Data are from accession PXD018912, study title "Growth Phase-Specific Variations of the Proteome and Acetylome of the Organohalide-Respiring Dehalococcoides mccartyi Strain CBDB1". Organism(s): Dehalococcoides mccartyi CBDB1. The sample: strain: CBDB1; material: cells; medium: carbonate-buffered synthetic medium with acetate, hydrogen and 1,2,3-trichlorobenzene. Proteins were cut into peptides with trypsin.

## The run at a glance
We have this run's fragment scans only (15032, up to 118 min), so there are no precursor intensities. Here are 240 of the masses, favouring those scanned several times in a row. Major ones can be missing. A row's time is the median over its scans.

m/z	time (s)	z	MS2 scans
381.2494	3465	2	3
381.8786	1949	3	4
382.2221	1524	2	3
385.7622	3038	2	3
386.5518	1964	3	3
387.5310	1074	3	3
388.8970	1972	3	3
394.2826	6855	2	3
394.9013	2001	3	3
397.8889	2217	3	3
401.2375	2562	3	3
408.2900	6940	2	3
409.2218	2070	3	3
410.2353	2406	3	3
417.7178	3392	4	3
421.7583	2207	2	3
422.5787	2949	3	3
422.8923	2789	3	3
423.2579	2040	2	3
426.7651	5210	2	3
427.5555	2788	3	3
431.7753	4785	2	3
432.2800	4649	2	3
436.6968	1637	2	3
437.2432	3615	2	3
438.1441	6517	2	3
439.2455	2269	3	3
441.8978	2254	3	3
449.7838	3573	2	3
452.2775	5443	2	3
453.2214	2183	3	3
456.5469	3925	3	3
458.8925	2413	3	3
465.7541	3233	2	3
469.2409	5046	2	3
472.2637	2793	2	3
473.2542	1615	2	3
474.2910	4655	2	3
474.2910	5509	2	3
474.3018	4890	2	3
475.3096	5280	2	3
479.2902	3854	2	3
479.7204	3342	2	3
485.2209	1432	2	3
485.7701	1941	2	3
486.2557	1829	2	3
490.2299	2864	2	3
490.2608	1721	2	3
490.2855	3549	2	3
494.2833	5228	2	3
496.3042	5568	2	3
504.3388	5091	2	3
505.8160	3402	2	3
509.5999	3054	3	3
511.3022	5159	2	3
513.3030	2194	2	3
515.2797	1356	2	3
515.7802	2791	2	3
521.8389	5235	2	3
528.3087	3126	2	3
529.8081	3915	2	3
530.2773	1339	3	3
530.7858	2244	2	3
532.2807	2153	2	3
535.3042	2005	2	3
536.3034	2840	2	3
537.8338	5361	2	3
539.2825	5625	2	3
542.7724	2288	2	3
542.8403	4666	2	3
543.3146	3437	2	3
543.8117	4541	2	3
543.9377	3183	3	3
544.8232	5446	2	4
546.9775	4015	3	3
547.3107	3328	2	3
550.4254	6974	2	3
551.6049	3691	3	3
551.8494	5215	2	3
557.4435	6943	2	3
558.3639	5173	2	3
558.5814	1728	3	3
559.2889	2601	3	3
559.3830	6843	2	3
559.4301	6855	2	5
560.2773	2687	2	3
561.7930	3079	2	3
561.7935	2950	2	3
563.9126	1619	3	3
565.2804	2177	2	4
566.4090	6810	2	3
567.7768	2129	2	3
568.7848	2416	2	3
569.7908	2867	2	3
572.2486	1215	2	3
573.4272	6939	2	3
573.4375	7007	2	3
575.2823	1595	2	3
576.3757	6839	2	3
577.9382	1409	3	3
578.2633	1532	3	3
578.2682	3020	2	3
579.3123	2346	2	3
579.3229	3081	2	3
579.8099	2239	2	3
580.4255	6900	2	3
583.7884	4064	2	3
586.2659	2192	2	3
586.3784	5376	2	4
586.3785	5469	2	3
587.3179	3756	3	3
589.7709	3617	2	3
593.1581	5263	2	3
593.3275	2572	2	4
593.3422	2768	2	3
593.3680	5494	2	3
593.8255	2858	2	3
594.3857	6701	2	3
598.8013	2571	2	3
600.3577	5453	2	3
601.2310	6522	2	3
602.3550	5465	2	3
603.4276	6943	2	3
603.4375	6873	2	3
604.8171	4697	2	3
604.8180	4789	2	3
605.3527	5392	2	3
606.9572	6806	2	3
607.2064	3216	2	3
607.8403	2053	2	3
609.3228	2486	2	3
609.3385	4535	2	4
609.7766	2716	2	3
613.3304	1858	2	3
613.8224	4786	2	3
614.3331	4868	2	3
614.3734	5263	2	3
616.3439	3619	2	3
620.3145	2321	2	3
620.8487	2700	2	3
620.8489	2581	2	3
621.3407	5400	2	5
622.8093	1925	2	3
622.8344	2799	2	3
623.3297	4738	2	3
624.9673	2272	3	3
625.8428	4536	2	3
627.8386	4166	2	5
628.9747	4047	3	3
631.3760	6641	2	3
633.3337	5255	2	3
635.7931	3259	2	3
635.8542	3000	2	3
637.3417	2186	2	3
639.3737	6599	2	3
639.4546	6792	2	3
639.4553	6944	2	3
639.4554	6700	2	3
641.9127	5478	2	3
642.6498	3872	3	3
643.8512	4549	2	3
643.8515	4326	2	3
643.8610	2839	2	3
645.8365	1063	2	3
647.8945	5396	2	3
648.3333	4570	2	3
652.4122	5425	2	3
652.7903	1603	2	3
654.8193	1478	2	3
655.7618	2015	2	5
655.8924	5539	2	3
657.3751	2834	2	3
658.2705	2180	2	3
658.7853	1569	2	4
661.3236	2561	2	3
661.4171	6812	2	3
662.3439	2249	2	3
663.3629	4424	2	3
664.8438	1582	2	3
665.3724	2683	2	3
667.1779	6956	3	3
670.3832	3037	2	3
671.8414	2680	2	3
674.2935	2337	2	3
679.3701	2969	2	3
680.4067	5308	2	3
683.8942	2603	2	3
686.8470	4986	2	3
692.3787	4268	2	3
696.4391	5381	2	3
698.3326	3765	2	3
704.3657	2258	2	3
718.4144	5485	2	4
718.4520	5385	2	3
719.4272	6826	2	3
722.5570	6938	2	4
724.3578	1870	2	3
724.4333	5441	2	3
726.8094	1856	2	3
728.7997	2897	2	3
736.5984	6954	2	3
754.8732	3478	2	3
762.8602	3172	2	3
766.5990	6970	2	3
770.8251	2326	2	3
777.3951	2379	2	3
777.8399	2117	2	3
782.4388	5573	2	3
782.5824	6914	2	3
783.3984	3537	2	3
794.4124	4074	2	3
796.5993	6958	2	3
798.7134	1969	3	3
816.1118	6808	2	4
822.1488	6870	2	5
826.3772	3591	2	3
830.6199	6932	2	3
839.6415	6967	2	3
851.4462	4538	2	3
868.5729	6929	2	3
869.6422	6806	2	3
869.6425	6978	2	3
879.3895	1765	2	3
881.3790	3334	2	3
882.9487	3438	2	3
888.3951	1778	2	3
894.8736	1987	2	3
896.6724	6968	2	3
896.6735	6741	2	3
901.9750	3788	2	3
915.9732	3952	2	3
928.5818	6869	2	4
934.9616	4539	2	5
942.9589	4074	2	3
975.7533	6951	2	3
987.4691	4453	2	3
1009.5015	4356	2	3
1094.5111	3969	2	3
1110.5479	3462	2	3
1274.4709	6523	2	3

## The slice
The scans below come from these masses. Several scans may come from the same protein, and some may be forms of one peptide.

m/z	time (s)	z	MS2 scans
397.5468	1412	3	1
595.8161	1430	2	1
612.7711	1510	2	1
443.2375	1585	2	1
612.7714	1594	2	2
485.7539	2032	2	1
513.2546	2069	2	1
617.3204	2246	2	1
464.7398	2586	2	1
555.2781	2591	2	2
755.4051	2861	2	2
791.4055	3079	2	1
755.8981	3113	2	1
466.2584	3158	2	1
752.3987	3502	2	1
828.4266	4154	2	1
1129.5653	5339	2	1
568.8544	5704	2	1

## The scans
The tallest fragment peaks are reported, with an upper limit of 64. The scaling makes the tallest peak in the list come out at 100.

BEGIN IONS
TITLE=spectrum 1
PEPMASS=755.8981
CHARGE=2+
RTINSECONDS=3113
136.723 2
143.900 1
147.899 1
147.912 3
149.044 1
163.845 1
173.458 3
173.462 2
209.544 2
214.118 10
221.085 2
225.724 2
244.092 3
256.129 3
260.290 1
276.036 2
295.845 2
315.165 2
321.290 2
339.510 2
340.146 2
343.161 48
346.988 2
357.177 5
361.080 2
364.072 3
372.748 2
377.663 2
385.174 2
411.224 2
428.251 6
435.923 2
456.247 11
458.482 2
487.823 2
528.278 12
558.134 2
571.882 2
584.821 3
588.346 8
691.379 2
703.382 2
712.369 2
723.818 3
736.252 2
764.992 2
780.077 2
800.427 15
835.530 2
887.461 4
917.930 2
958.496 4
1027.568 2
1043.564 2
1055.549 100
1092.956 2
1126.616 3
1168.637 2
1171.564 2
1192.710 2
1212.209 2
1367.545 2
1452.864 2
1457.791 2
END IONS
Suggested sequence: VNEIPASPN[Deamidated]GSGIVR - very high
Protein: Conserved domain protein (cbdbA971, A0A916KMM7)
Assigned peaks:
214.118 → b2
244.092 → internal NE
256.129 → internal PAS
315.165 → a3
343.161 → b3
357.177 → internal NEI
411.224 → internal EIPA
428.251 → a4
456.247 → b4
528.278 → y11 2+
584.821 → y12 2+
588.346 → y6
703.382 → y7
800.427 → y8
887.461 → y9
958.496 → y10
1055.549 → y11
1168.637 → y12

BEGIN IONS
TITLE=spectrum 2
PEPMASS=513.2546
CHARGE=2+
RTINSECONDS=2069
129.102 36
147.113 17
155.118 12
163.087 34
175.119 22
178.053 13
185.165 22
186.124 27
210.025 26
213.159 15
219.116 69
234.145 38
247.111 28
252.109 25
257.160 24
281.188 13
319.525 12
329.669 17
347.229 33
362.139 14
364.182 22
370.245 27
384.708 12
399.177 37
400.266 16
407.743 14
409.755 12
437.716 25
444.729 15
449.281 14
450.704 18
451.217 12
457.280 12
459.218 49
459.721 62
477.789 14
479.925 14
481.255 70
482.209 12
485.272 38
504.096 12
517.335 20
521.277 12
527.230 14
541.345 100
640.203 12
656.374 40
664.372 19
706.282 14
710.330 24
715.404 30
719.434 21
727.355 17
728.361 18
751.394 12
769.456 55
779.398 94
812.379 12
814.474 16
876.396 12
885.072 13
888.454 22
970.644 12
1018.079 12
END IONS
Suggested sequence: M[Oxidation]VDM[Oxidation]GILSK - very high
Protein: Ribonuclease PH (rph, Q3ZYH8)
Assigned peaks:
129.102 → y1-H2O
147.113 → y1
219.116 → a2
234.145 → y2
247.111 → b2
347.229 → y3
362.139 → b3
481.255 → precursor-CH4SO 2+
517.335 → y5
664.372 → y6
715.404 → y7-CH4SO
728.361 → b7-CH4SO
779.398 → y7

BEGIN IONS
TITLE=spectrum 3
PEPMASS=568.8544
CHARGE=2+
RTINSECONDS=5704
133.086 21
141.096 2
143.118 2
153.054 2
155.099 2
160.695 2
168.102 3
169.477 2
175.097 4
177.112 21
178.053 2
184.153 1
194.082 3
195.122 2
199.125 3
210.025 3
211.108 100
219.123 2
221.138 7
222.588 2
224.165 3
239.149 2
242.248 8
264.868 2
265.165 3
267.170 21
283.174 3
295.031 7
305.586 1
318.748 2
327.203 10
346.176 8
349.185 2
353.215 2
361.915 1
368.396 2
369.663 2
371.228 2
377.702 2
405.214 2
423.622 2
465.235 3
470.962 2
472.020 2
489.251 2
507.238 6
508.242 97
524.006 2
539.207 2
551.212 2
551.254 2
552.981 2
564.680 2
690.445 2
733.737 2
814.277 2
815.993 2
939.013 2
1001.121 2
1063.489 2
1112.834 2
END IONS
Suggested sequence: unidentified

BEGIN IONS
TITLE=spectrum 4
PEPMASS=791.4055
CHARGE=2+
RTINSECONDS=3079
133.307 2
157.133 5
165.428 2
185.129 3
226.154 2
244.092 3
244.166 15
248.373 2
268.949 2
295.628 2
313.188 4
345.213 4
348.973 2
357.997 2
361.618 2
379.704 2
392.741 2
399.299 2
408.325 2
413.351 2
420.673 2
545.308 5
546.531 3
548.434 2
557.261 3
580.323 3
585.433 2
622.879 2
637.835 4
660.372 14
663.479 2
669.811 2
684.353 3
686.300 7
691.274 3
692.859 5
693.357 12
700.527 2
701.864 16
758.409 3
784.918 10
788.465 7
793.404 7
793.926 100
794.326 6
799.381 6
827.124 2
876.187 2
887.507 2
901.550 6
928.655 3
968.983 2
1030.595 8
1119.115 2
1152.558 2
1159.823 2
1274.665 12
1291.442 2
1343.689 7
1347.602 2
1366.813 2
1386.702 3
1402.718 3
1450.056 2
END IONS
Suggested sequence: unidentified

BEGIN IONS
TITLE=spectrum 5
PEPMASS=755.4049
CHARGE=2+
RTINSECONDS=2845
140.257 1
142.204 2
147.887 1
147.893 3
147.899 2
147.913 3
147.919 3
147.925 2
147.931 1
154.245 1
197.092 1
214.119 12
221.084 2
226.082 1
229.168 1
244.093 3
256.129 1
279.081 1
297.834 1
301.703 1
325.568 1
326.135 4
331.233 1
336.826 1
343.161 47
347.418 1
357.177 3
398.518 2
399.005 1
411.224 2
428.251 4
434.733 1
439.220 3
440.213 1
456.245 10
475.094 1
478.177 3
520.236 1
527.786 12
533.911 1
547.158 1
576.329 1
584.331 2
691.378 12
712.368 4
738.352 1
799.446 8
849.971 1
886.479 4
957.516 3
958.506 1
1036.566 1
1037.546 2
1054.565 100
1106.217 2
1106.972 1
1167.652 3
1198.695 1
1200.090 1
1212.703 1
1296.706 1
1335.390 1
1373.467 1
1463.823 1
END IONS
Compared with scan 1, this peptide measures about 0.99 Da lighter. Shared peaks include scan 1's b2, b3 and b4. Moved by the same mass, divided by the ion's charge: that scan's y8 to 799.446, y9 to 886.479, y10 to 957.516, y11 to 1054.565, y11 2+ to 527.786.
Suggested sequence: VNEIPASPNGSGIVR - high
Protein: Conserved domain protein (cbdbA971, A0A916KMM7)
Assigned peaks:
197.092 → b2-NH3
214.119 → b2
226.082 → internal NE-H2O
244.093 → internal NE
256.129 → internal PAS
326.135 → b3-NH3
343.161 → b3
357.177 → internal NEI
411.224 → internal EIPA
428.251 → a4
434.733 → y9-H2O 2+
439.220 → b4-NH3
456.245 → b4
527.786 → y11 2+
584.331 → y12 2+
799.446 → y8
886.479 → y9
957.516 → y10
1036.566 → y11-H2O
1037.546 → y11-NH3
1054.565 → y11
1167.652 → y12
1296.706 → y13

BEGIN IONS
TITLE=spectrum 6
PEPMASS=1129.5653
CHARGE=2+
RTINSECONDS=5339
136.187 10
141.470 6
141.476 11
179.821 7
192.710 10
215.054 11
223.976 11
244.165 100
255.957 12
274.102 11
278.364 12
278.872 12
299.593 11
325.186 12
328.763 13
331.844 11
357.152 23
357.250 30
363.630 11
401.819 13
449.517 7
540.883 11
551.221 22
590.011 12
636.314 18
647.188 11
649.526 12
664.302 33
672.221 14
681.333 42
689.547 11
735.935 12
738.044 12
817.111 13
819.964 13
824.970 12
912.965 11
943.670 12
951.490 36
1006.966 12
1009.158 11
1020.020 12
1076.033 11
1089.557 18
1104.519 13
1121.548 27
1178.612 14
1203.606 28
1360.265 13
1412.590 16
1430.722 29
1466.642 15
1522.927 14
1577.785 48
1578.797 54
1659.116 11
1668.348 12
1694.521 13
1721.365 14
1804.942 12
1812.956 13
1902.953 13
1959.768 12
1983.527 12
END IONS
Suggested sequence: AGNNPNIFNINDNEFNIIPK - high
Protein: Conserved domain protein (cbdbA971, A0A916KMM7)
Assigned peaks:
244.165 → y2
325.186 → internal PNI
357.152 → b4
357.250 → y3
551.221 → b6-NH3
664.302 → b7-NH3
681.333 → b7
951.490 → y16 2+
1089.557 → y9
1203.606 → y10
1430.722 → y12
1577.785 → y13
1578.797 → y13 isotope
1804.942 → y15

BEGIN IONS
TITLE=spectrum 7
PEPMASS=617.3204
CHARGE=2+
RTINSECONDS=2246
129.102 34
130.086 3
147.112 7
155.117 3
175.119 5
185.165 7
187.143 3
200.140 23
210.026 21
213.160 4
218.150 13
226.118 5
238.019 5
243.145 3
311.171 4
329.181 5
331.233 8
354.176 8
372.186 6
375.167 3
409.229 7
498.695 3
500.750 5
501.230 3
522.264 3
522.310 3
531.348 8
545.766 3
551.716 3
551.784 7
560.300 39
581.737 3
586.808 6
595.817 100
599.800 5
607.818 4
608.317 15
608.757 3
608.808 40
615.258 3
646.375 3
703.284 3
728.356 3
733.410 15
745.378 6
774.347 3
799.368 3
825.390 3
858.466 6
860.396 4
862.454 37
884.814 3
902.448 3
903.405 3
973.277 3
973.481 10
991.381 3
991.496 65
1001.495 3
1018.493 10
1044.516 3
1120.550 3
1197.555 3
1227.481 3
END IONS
Suggested sequence: [Carbamyl]-AKEESDSLLAK - high
Protein: Conserved domain protein (cbdbA971, A0A916KMM7)
Assigned peaks:
129.102 → y1-H2O
130.086 → y1-NH3
147.112 → y1
200.140 → y2-H2O
218.150 → y2
226.118 → b2-NH3
243.145 → b2
331.233 → y3
354.176 → b3-H2O
372.186 → b3
501.230 → b4
531.348 → y5
551.784 → y10-NH3 2+
560.300 → y10 2+
608.317 → precursor-H2O 2+
608.808 → precursor-NH3 2+
646.375 → y6
703.284 → b6
733.410 → y7
862.454 → y8
903.405 → b8
973.481 → y9-H2O
991.496 → y9

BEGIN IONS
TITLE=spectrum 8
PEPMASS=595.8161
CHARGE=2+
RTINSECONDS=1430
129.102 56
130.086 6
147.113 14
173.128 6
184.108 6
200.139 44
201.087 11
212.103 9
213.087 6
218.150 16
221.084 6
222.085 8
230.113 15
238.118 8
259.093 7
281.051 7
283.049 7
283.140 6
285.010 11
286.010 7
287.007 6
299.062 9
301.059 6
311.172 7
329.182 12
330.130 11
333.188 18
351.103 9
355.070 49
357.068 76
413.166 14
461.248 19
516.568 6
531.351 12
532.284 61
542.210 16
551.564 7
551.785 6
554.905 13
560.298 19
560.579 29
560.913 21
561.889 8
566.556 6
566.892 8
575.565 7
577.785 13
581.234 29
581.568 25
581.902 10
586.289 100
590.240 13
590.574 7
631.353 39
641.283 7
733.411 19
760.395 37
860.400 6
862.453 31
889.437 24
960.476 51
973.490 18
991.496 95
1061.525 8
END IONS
Compared with scan 7, this peptide measures about 43.01 Da lighter. Recurring here: that scan's y1, y2, y5, y7, y8, y9 and y10 2+. Moved by the same mass: that scan's b2 to 200.139, b3 to 329.182, b8 to 860.400.
Suggested sequence: AKEESDSLLAK - very high
Protein: Conserved domain protein (cbdbA971, A0A916KMM7)
Assigned peaks:
129.102 → y1-H2O
130.086 → y1-NH3
147.113 → y1
200.139 → b2
218.150 → y2
311.172 → b3-H2O
329.182 → b3
531.351 → y5
551.785 → y10-NH3 2+
560.298 → y10 2+
733.411 → y7
860.400 → b8
862.453 → y8
973.490 → b9
991.496 → y9
Likely also present: QTAEEVAQSAR, charge 2, m/z 595.29; its peaks: b2 230.113, y3 333.188, y4 461.248, y5 532.284, y6 631.353, y7 760.395, y8 889.437, y9 960.476, y10 1061.525

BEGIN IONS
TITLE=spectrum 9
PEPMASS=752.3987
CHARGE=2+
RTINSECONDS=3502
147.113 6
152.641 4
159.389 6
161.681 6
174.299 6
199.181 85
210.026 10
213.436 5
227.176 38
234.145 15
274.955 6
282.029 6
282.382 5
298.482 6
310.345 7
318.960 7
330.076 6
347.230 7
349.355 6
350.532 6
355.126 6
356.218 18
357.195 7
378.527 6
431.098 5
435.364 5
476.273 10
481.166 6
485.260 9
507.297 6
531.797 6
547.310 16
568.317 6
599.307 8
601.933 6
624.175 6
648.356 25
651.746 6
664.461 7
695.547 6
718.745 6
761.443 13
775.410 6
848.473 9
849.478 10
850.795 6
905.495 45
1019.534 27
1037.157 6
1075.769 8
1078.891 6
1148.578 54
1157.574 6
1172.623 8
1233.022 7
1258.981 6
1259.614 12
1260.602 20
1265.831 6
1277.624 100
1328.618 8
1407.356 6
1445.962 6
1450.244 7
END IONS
Suggested sequence: LIEENGSLTAELSK - very high
Protein: Conserved domain protein (cbdbA971, A0A916KMM7)
Assigned peaks:
147.113 → y1
199.181 → a2
227.176 → b2
234.145 → y2
347.230 → y3
356.218 → b3
476.273 → y4
485.260 → b4
547.310 → y5
599.307 → b5
648.356 → y6
761.443 → y7
848.473 → y8
905.495 → y9
1019.534 → y10
1148.578 → y11
1157.574 → b11
1259.614 → y12-H2O
1260.602 → y12-NH3
1277.624 → y12

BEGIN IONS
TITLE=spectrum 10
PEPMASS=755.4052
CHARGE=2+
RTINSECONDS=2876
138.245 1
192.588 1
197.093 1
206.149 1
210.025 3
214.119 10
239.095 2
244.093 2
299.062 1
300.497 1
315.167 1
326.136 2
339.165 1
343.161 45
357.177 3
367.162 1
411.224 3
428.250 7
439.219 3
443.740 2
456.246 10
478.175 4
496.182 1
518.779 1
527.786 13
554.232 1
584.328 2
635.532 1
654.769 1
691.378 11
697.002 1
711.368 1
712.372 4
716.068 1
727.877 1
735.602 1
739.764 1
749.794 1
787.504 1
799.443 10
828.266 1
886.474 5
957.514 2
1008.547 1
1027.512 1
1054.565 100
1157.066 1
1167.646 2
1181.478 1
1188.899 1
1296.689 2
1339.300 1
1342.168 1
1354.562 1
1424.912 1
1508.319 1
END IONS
The same precursor as scan 5. The peaks in common include scan 5's y8, y9, y10, y11, y11 2+, y12, y12 2+ and y13.
Suggested sequence: VNEIPASPNGSGIVR - high
Protein: Conserved domain protein (cbdbA971, A0A916KMM7)
Assigned peaks:
197.093 → b2-NH3
214.119 → b2
244.093 → internal NE
315.167 → a3
326.136 → b3-NH3
339.165 → internal NEI-H2O
343.161 → b3
357.177 → internal NEI
411.224 → internal EIPA
428.250 → a4
439.219 → b4-NH3
443.740 → y9 2+
456.246 → b4
518.779 → y11-H2O 2+
527.786 → y11 2+
584.328 → y12 2+
711.368 → b7
799.443 → y8
886.474 → y9
957.514 → y10
1054.565 → y11
1167.646 → y12
1296.689 → y13

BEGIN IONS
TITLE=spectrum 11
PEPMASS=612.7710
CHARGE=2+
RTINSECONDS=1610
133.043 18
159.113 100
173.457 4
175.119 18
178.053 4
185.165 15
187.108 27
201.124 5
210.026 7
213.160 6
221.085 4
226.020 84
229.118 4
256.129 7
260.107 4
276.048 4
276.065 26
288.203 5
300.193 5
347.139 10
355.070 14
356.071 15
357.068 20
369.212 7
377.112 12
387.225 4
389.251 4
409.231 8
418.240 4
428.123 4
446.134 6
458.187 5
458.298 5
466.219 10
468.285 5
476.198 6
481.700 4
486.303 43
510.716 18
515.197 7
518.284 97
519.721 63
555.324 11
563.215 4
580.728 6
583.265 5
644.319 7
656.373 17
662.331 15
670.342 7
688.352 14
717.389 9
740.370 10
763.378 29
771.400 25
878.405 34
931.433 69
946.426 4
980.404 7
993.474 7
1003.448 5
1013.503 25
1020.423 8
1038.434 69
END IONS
Suggested sequence: not identified

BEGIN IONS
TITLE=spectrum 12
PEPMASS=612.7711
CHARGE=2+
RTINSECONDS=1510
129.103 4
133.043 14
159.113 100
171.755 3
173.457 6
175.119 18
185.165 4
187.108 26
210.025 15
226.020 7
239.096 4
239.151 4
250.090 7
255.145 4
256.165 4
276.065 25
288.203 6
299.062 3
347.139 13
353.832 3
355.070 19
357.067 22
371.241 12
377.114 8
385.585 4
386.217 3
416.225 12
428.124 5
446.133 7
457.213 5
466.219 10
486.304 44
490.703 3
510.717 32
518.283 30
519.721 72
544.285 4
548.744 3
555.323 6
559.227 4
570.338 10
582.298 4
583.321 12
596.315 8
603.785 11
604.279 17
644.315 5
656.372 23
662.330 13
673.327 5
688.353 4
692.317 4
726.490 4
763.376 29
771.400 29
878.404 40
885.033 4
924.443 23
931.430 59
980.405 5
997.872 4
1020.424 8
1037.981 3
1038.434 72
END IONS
Suggested sequence: none found

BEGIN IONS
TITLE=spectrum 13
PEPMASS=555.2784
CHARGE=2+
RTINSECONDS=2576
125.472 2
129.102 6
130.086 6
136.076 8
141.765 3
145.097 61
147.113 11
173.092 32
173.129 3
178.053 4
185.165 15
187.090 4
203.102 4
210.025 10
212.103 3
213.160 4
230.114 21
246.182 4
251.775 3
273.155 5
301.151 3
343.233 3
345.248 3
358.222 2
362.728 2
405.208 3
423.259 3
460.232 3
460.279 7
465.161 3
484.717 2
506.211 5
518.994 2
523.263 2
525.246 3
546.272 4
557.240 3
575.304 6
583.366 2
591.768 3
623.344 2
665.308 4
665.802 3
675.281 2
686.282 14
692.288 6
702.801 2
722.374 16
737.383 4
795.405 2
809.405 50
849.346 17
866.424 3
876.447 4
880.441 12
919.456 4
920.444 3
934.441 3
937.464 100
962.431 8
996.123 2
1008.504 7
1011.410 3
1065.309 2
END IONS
Suggested sequence: TAGASFDDVVK - very high
Protein: Translation initiation inhibitor (cbdbA1023, A0A916KMN3)
Assigned peaks:
129.102 → y1-H2O
130.086 → y1-NH3
145.097 → a2
147.113 → y1
173.092 → b2
212.103 → b3-H2O
230.114 → b3
246.182 → y2
273.155 → a4
301.151 → b4
345.248 → y3
405.208 → y7 2+
460.232 → y9-H2O 2+
460.279 → y4
465.161 → internal SFDD
546.272 → precursor-H2O 2+
575.304 → y5
722.374 → y6
809.405 → y7
880.441 → y8
919.456 → y9-H2O
920.444 → y9-NH3
937.464 → y9
1008.504 → y10

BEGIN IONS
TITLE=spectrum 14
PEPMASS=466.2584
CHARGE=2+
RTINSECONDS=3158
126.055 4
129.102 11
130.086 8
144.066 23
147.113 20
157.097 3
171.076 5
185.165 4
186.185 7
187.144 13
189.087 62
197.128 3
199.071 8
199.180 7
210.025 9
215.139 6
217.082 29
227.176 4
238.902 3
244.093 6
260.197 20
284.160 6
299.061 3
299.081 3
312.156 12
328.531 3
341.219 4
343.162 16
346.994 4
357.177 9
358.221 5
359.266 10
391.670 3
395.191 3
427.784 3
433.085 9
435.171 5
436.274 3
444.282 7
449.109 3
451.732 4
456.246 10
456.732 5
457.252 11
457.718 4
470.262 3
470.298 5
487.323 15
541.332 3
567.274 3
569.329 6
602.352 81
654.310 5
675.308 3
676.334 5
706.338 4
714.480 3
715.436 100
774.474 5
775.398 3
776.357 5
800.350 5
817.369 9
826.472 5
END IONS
Suggested sequence: DTLDQVLK - very high
Protein: Ribonuclease PH (rph, Q3ZYH8)
Assigned peaks:
129.102 → y1-H2O
130.086 → y1-NH3
147.113 → y1
187.144 → internal TL-CO
189.087 → a2
197.128 → internal TL-H2O
199.071 → b2-H2O
215.139 → internal TL
217.082 → b2
244.093 → internal DQ
260.197 → y2
312.156 → b3-H2O
341.219 → internal QVL
343.162 → internal DQV
357.177 → internal LDQ
358.221 → y6 2+
359.266 → y3
456.246 → internal LDQV
457.252 → precursor-H2O 2+
470.298 → y4-NH3
487.323 → y4
602.352 → y5
654.310 → b6-H2O
715.436 → y6

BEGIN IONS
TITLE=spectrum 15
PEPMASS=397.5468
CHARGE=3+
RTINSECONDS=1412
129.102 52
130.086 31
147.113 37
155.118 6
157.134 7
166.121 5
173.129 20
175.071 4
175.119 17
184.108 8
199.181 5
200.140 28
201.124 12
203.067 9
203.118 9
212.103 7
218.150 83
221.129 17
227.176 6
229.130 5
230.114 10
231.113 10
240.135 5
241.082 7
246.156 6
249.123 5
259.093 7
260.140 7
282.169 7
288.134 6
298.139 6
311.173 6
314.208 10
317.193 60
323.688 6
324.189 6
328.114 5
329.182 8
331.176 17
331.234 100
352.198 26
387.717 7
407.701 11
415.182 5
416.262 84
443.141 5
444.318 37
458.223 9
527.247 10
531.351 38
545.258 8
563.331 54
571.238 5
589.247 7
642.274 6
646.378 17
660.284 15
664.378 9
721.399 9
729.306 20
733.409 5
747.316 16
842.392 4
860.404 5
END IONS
The same neutral mass as scan 8, in a different charge state and at about the same time. The peaks in common include scan 8's b2, b3, b8, y1, y2, y5 and y7.
Suggested sequence: AKEESDSLLAK - very high
Protein: Conserved domain protein (cbdbA971, A0A916KMM7)
Assigned peaks:
129.102 → y1-H2O
130.086 → y1-NH3
147.113 → y1
166.121 → y3 2+
175.071 → internal SD-CO
199.181 → internal LL-CO
200.140 → b2
201.124 → y2-NH3
203.067 → internal SD
218.150 → y2
227.176 → internal LL
241.082 → internal EE-H2O
259.093 → internal EE
311.173 → b3-H2O
314.208 → y3-NH3
329.182 → b3
331.234 → y3
444.318 → y4
458.223 → b4
527.247 → b5-H2O
531.351 → y5
545.258 → b5
642.274 → b6-H2O
646.378 → y6
660.284 → b6
729.306 → b7-H2O
733.409 → y7
747.316 → b7
842.392 → b8-H2O
860.404 → b8
Likely also present: AGTFVAAR, charge 2, m/z 396.72; its peaks: y1 175.119, b3 230.114, y2 246.156, y3 317.193, y4 416.262, y5 563.331, y6 664.378, y7 721.399

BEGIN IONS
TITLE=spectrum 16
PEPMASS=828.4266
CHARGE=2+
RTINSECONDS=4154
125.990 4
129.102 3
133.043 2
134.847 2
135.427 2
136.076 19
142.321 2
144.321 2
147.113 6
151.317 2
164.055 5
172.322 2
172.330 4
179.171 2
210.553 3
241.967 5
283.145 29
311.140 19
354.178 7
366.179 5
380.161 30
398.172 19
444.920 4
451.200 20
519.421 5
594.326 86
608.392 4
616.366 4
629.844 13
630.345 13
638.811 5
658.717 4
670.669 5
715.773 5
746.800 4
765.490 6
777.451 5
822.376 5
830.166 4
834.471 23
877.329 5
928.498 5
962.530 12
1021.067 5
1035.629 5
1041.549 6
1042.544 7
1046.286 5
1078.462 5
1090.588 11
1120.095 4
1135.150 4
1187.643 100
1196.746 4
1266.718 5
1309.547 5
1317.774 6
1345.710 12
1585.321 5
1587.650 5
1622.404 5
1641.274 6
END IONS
Suggested sequence: YFSAPGAQGPYSLAVK - very high
Protein: Translation initiation inhibitor (cbdbA1023, A0A916KMN3)
Assigned peaks:
129.102 → y1-H2O
136.076 → immonium Y
147.113 → y1
283.145 → a2
311.140 → b2
354.178 → internal PGAQ
380.161 → b3-H2O
398.172 → b3
451.200 → b4-H2O
594.326 → y12 2+
629.844 → y13 2+
630.345 → y13 2+ isotope
777.451 → y7
822.376 → b8
834.471 → y8
962.530 → y9
1090.588 → y11
1187.643 → y12
1345.710 → y14

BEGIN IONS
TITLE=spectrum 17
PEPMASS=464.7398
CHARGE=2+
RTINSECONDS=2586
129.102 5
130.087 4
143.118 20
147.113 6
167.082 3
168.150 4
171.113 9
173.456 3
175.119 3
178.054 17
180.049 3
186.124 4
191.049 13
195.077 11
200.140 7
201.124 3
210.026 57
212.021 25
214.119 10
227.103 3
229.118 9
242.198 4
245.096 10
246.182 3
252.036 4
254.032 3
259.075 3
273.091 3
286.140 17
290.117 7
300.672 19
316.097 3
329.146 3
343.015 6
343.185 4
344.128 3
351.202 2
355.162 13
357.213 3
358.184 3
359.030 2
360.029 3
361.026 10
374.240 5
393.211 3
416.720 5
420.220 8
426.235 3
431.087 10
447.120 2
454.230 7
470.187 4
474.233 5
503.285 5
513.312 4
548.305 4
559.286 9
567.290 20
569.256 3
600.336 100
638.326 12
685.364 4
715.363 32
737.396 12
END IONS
Suggested sequence: [Carbamyl]-GLDPEQVK - moderate
Protein: Conserved domain protein (cbdbA971, A0A916KMM7), if the peptide is right
Assigned peaks:
129.102 → y1-H2O
130.087 → y1-NH3
147.113 → y1
186.124 → a2
214.119 → b2
246.182 → y2
300.672 → y5 2+
329.146 → b3
355.162 → internal PEQ
357.213 → y3-NH3
358.184 → y6 2+
374.240 → y3
454.230 → internal PEQV
470.187 → internal DPEQ
503.285 → y4
600.336 → y5
715.363 → y6

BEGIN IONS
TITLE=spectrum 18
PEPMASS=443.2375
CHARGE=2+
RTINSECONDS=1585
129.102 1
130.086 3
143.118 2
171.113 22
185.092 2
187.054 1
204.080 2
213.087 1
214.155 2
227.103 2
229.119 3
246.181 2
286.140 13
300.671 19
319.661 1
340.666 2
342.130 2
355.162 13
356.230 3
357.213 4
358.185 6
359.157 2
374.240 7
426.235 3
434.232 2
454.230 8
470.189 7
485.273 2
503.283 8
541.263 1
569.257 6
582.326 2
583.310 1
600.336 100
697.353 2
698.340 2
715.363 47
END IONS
Suggested sequence: GLDPEQVK - very high
Protein: Conserved domain protein (cbdbA971, A0A916KMM7)
Assigned peaks:
129.102 → y1-H2O
130.086 → y1-NH3
143.118 → a2
171.113 → b2
185.092 → internal DP-CO
213.087 → internal DP
227.103 → internal PE
229.119 → internal LD
246.181 → y2
286.140 → b3
300.671 → y5 2+
342.130 → internal DPE
355.162 → internal PEQ
356.230 → y3-H2O
357.213 → y3-NH3
358.185 → y6 2+
374.240 → y3
434.232 → precursor-H2O 2+
454.230 → internal PEQV
470.189 → internal DPEQ
485.273 → y4-H2O
503.283 → y4
582.326 → y5-H2O
583.310 → y5-NH3
600.336 → y5
697.353 → y6-H2O
698.340 → y6-NH3
715.363 → y6

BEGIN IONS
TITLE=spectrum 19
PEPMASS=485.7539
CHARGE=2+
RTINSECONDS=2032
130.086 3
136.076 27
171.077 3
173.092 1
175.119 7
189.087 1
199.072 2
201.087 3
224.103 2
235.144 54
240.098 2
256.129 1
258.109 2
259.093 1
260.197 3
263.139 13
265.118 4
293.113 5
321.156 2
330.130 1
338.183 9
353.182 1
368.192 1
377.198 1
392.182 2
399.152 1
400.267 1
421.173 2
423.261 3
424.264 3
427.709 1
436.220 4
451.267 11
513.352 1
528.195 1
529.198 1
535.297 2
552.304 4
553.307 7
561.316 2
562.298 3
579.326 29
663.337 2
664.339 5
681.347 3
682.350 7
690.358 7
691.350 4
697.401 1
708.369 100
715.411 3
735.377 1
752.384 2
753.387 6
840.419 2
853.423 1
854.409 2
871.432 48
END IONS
Suggested sequence: VYEQIYR - very high
Protein: Conserved domain protein (cbdbA971, A0A916KMM7)
Assigned peaks:
136.076 → immonium Y
175.119 → y1
235.144 → a2
240.098 → internal EQ-H2O
258.109 → internal EQ
263.139 → b2
265.118 → internal YE-CO
293.113 → internal YE
321.156 → y2-NH3
338.183 → y2
392.182 → b3
421.173 → internal YEQ
427.709 → y6-NH3 2+
436.220 → y6 2+
451.267 → y3
561.316 → y4-H2O
562.298 → y4-NH3
579.326 → y4
690.358 → y5-H2O
708.369 → y5
853.423 → y6-H2O
854.409 → y6-NH3
871.432 → y6
Likely also present: ESAEEYLK, charge 2, m/z 484.73; its peaks: y2 260.197, y3 423.261, y4 552.304, y5 681.347, y6 752.384

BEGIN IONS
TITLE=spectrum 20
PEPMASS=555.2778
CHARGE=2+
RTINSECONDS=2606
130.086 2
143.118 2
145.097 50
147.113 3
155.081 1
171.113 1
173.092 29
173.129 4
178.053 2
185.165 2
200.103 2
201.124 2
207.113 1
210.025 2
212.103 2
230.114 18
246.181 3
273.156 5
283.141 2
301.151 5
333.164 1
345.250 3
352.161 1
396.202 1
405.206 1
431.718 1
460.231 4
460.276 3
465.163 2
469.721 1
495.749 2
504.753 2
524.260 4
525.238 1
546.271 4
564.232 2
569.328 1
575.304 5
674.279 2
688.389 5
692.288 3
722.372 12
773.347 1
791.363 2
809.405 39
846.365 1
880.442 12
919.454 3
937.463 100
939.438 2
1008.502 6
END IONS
The same precursor as scan 13. The peaks in common include scan 13's y4, y5, y6, y7, y7 2+, y8, y9 and y10.
Suggested sequence: TAGASFDDVVK - very high
Protein: Translation initiation inhibitor (cbdbA1023, A0A916KMN3)
Assigned peaks:
130.086 → y1-NH3
145.097 → a2
147.113 → y1
155.081 → b2-H2O
173.092 → b2
200.103 → internal AGA
212.103 → b3-H2O
230.114 → b3
246.181 → y2
273.156 → a4
283.141 → b4-H2O
301.151 → b4
345.250 → y3
396.202 → y7-H2O 2+
405.206 → y7 2+
431.718 → y8-H2O 2+
460.231 → y9-H2O 2+
460.276 → y4
465.163 → internal SFDD
495.749 → y10-H2O 2+
504.753 → y10 2+
546.271 → precursor-H2O 2+
575.304 → y5
722.372 → y6
809.405 → y7
846.365 → b9-H2O
880.442 → y8
919.454 → y9-H2O
937.463 → y9
1008.502 → y10

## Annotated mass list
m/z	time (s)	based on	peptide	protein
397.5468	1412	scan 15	AKEESDSLLAK	cbdbA971
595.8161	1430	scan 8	AKEESDSLLAK	cbdbA971
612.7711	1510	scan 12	unknown	-
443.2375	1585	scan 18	GLDPEQVK	cbdbA971
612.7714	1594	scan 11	unknown	-
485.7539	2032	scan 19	VYEQIYR	cbdbA971
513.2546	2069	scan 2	M[Oxidation]VDM[Oxidation]GILSK	rph
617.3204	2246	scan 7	[Carbamyl]-AKEESDSLLAK	cbdbA971
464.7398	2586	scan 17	[Carbamyl]-GLDPEQVK (uncertain)	cbdbA971, if the peptide is right
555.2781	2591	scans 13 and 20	TAGASFDDVVK	Translation initiation inhibitor (A0A916KMN3)
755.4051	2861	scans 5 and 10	VNEIPASPNGSGIVR	cbdbA971
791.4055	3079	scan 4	unknown	-
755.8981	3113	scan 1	VNEIPASPN[Deamidated]GSGIVR	cbdbA971
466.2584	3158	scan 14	DTLDQVLK	rph
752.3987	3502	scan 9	LIEENGSLTAELSK	cbdbA971
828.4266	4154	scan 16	YFSAPGAQGPYSLAVK	Translation initiation inhibitor (A0A916KMN3)
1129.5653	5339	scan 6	AGNNPNIFNINDNEFNIIPK	cbdbA971
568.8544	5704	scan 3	unknown	-

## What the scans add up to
- Scans 1, 5, 6, 7, 8, 9, 10, 15, 18 and 19: 6 peptides of Conserved domain protein (cbdbA971, A0A916KMM7). These scans cover residues 2-29, 35-48, 85-95, 103-109 and 243-257 of its 270 residues. Scan 17 may belong here too.
- Scans 2 and 14: 2 peptides of Ribonuclease PH (rph, Q3ZYH8). These scans cover residues 145-153 and 213-220 of its 241 residues.
- Scans 13, 16 and 20: 2 peptides of Translation initiation inhibitor (cbdbA1023, A0A916KMN3). These scans cover residues 5-20 and 61-71 of its 125 residues.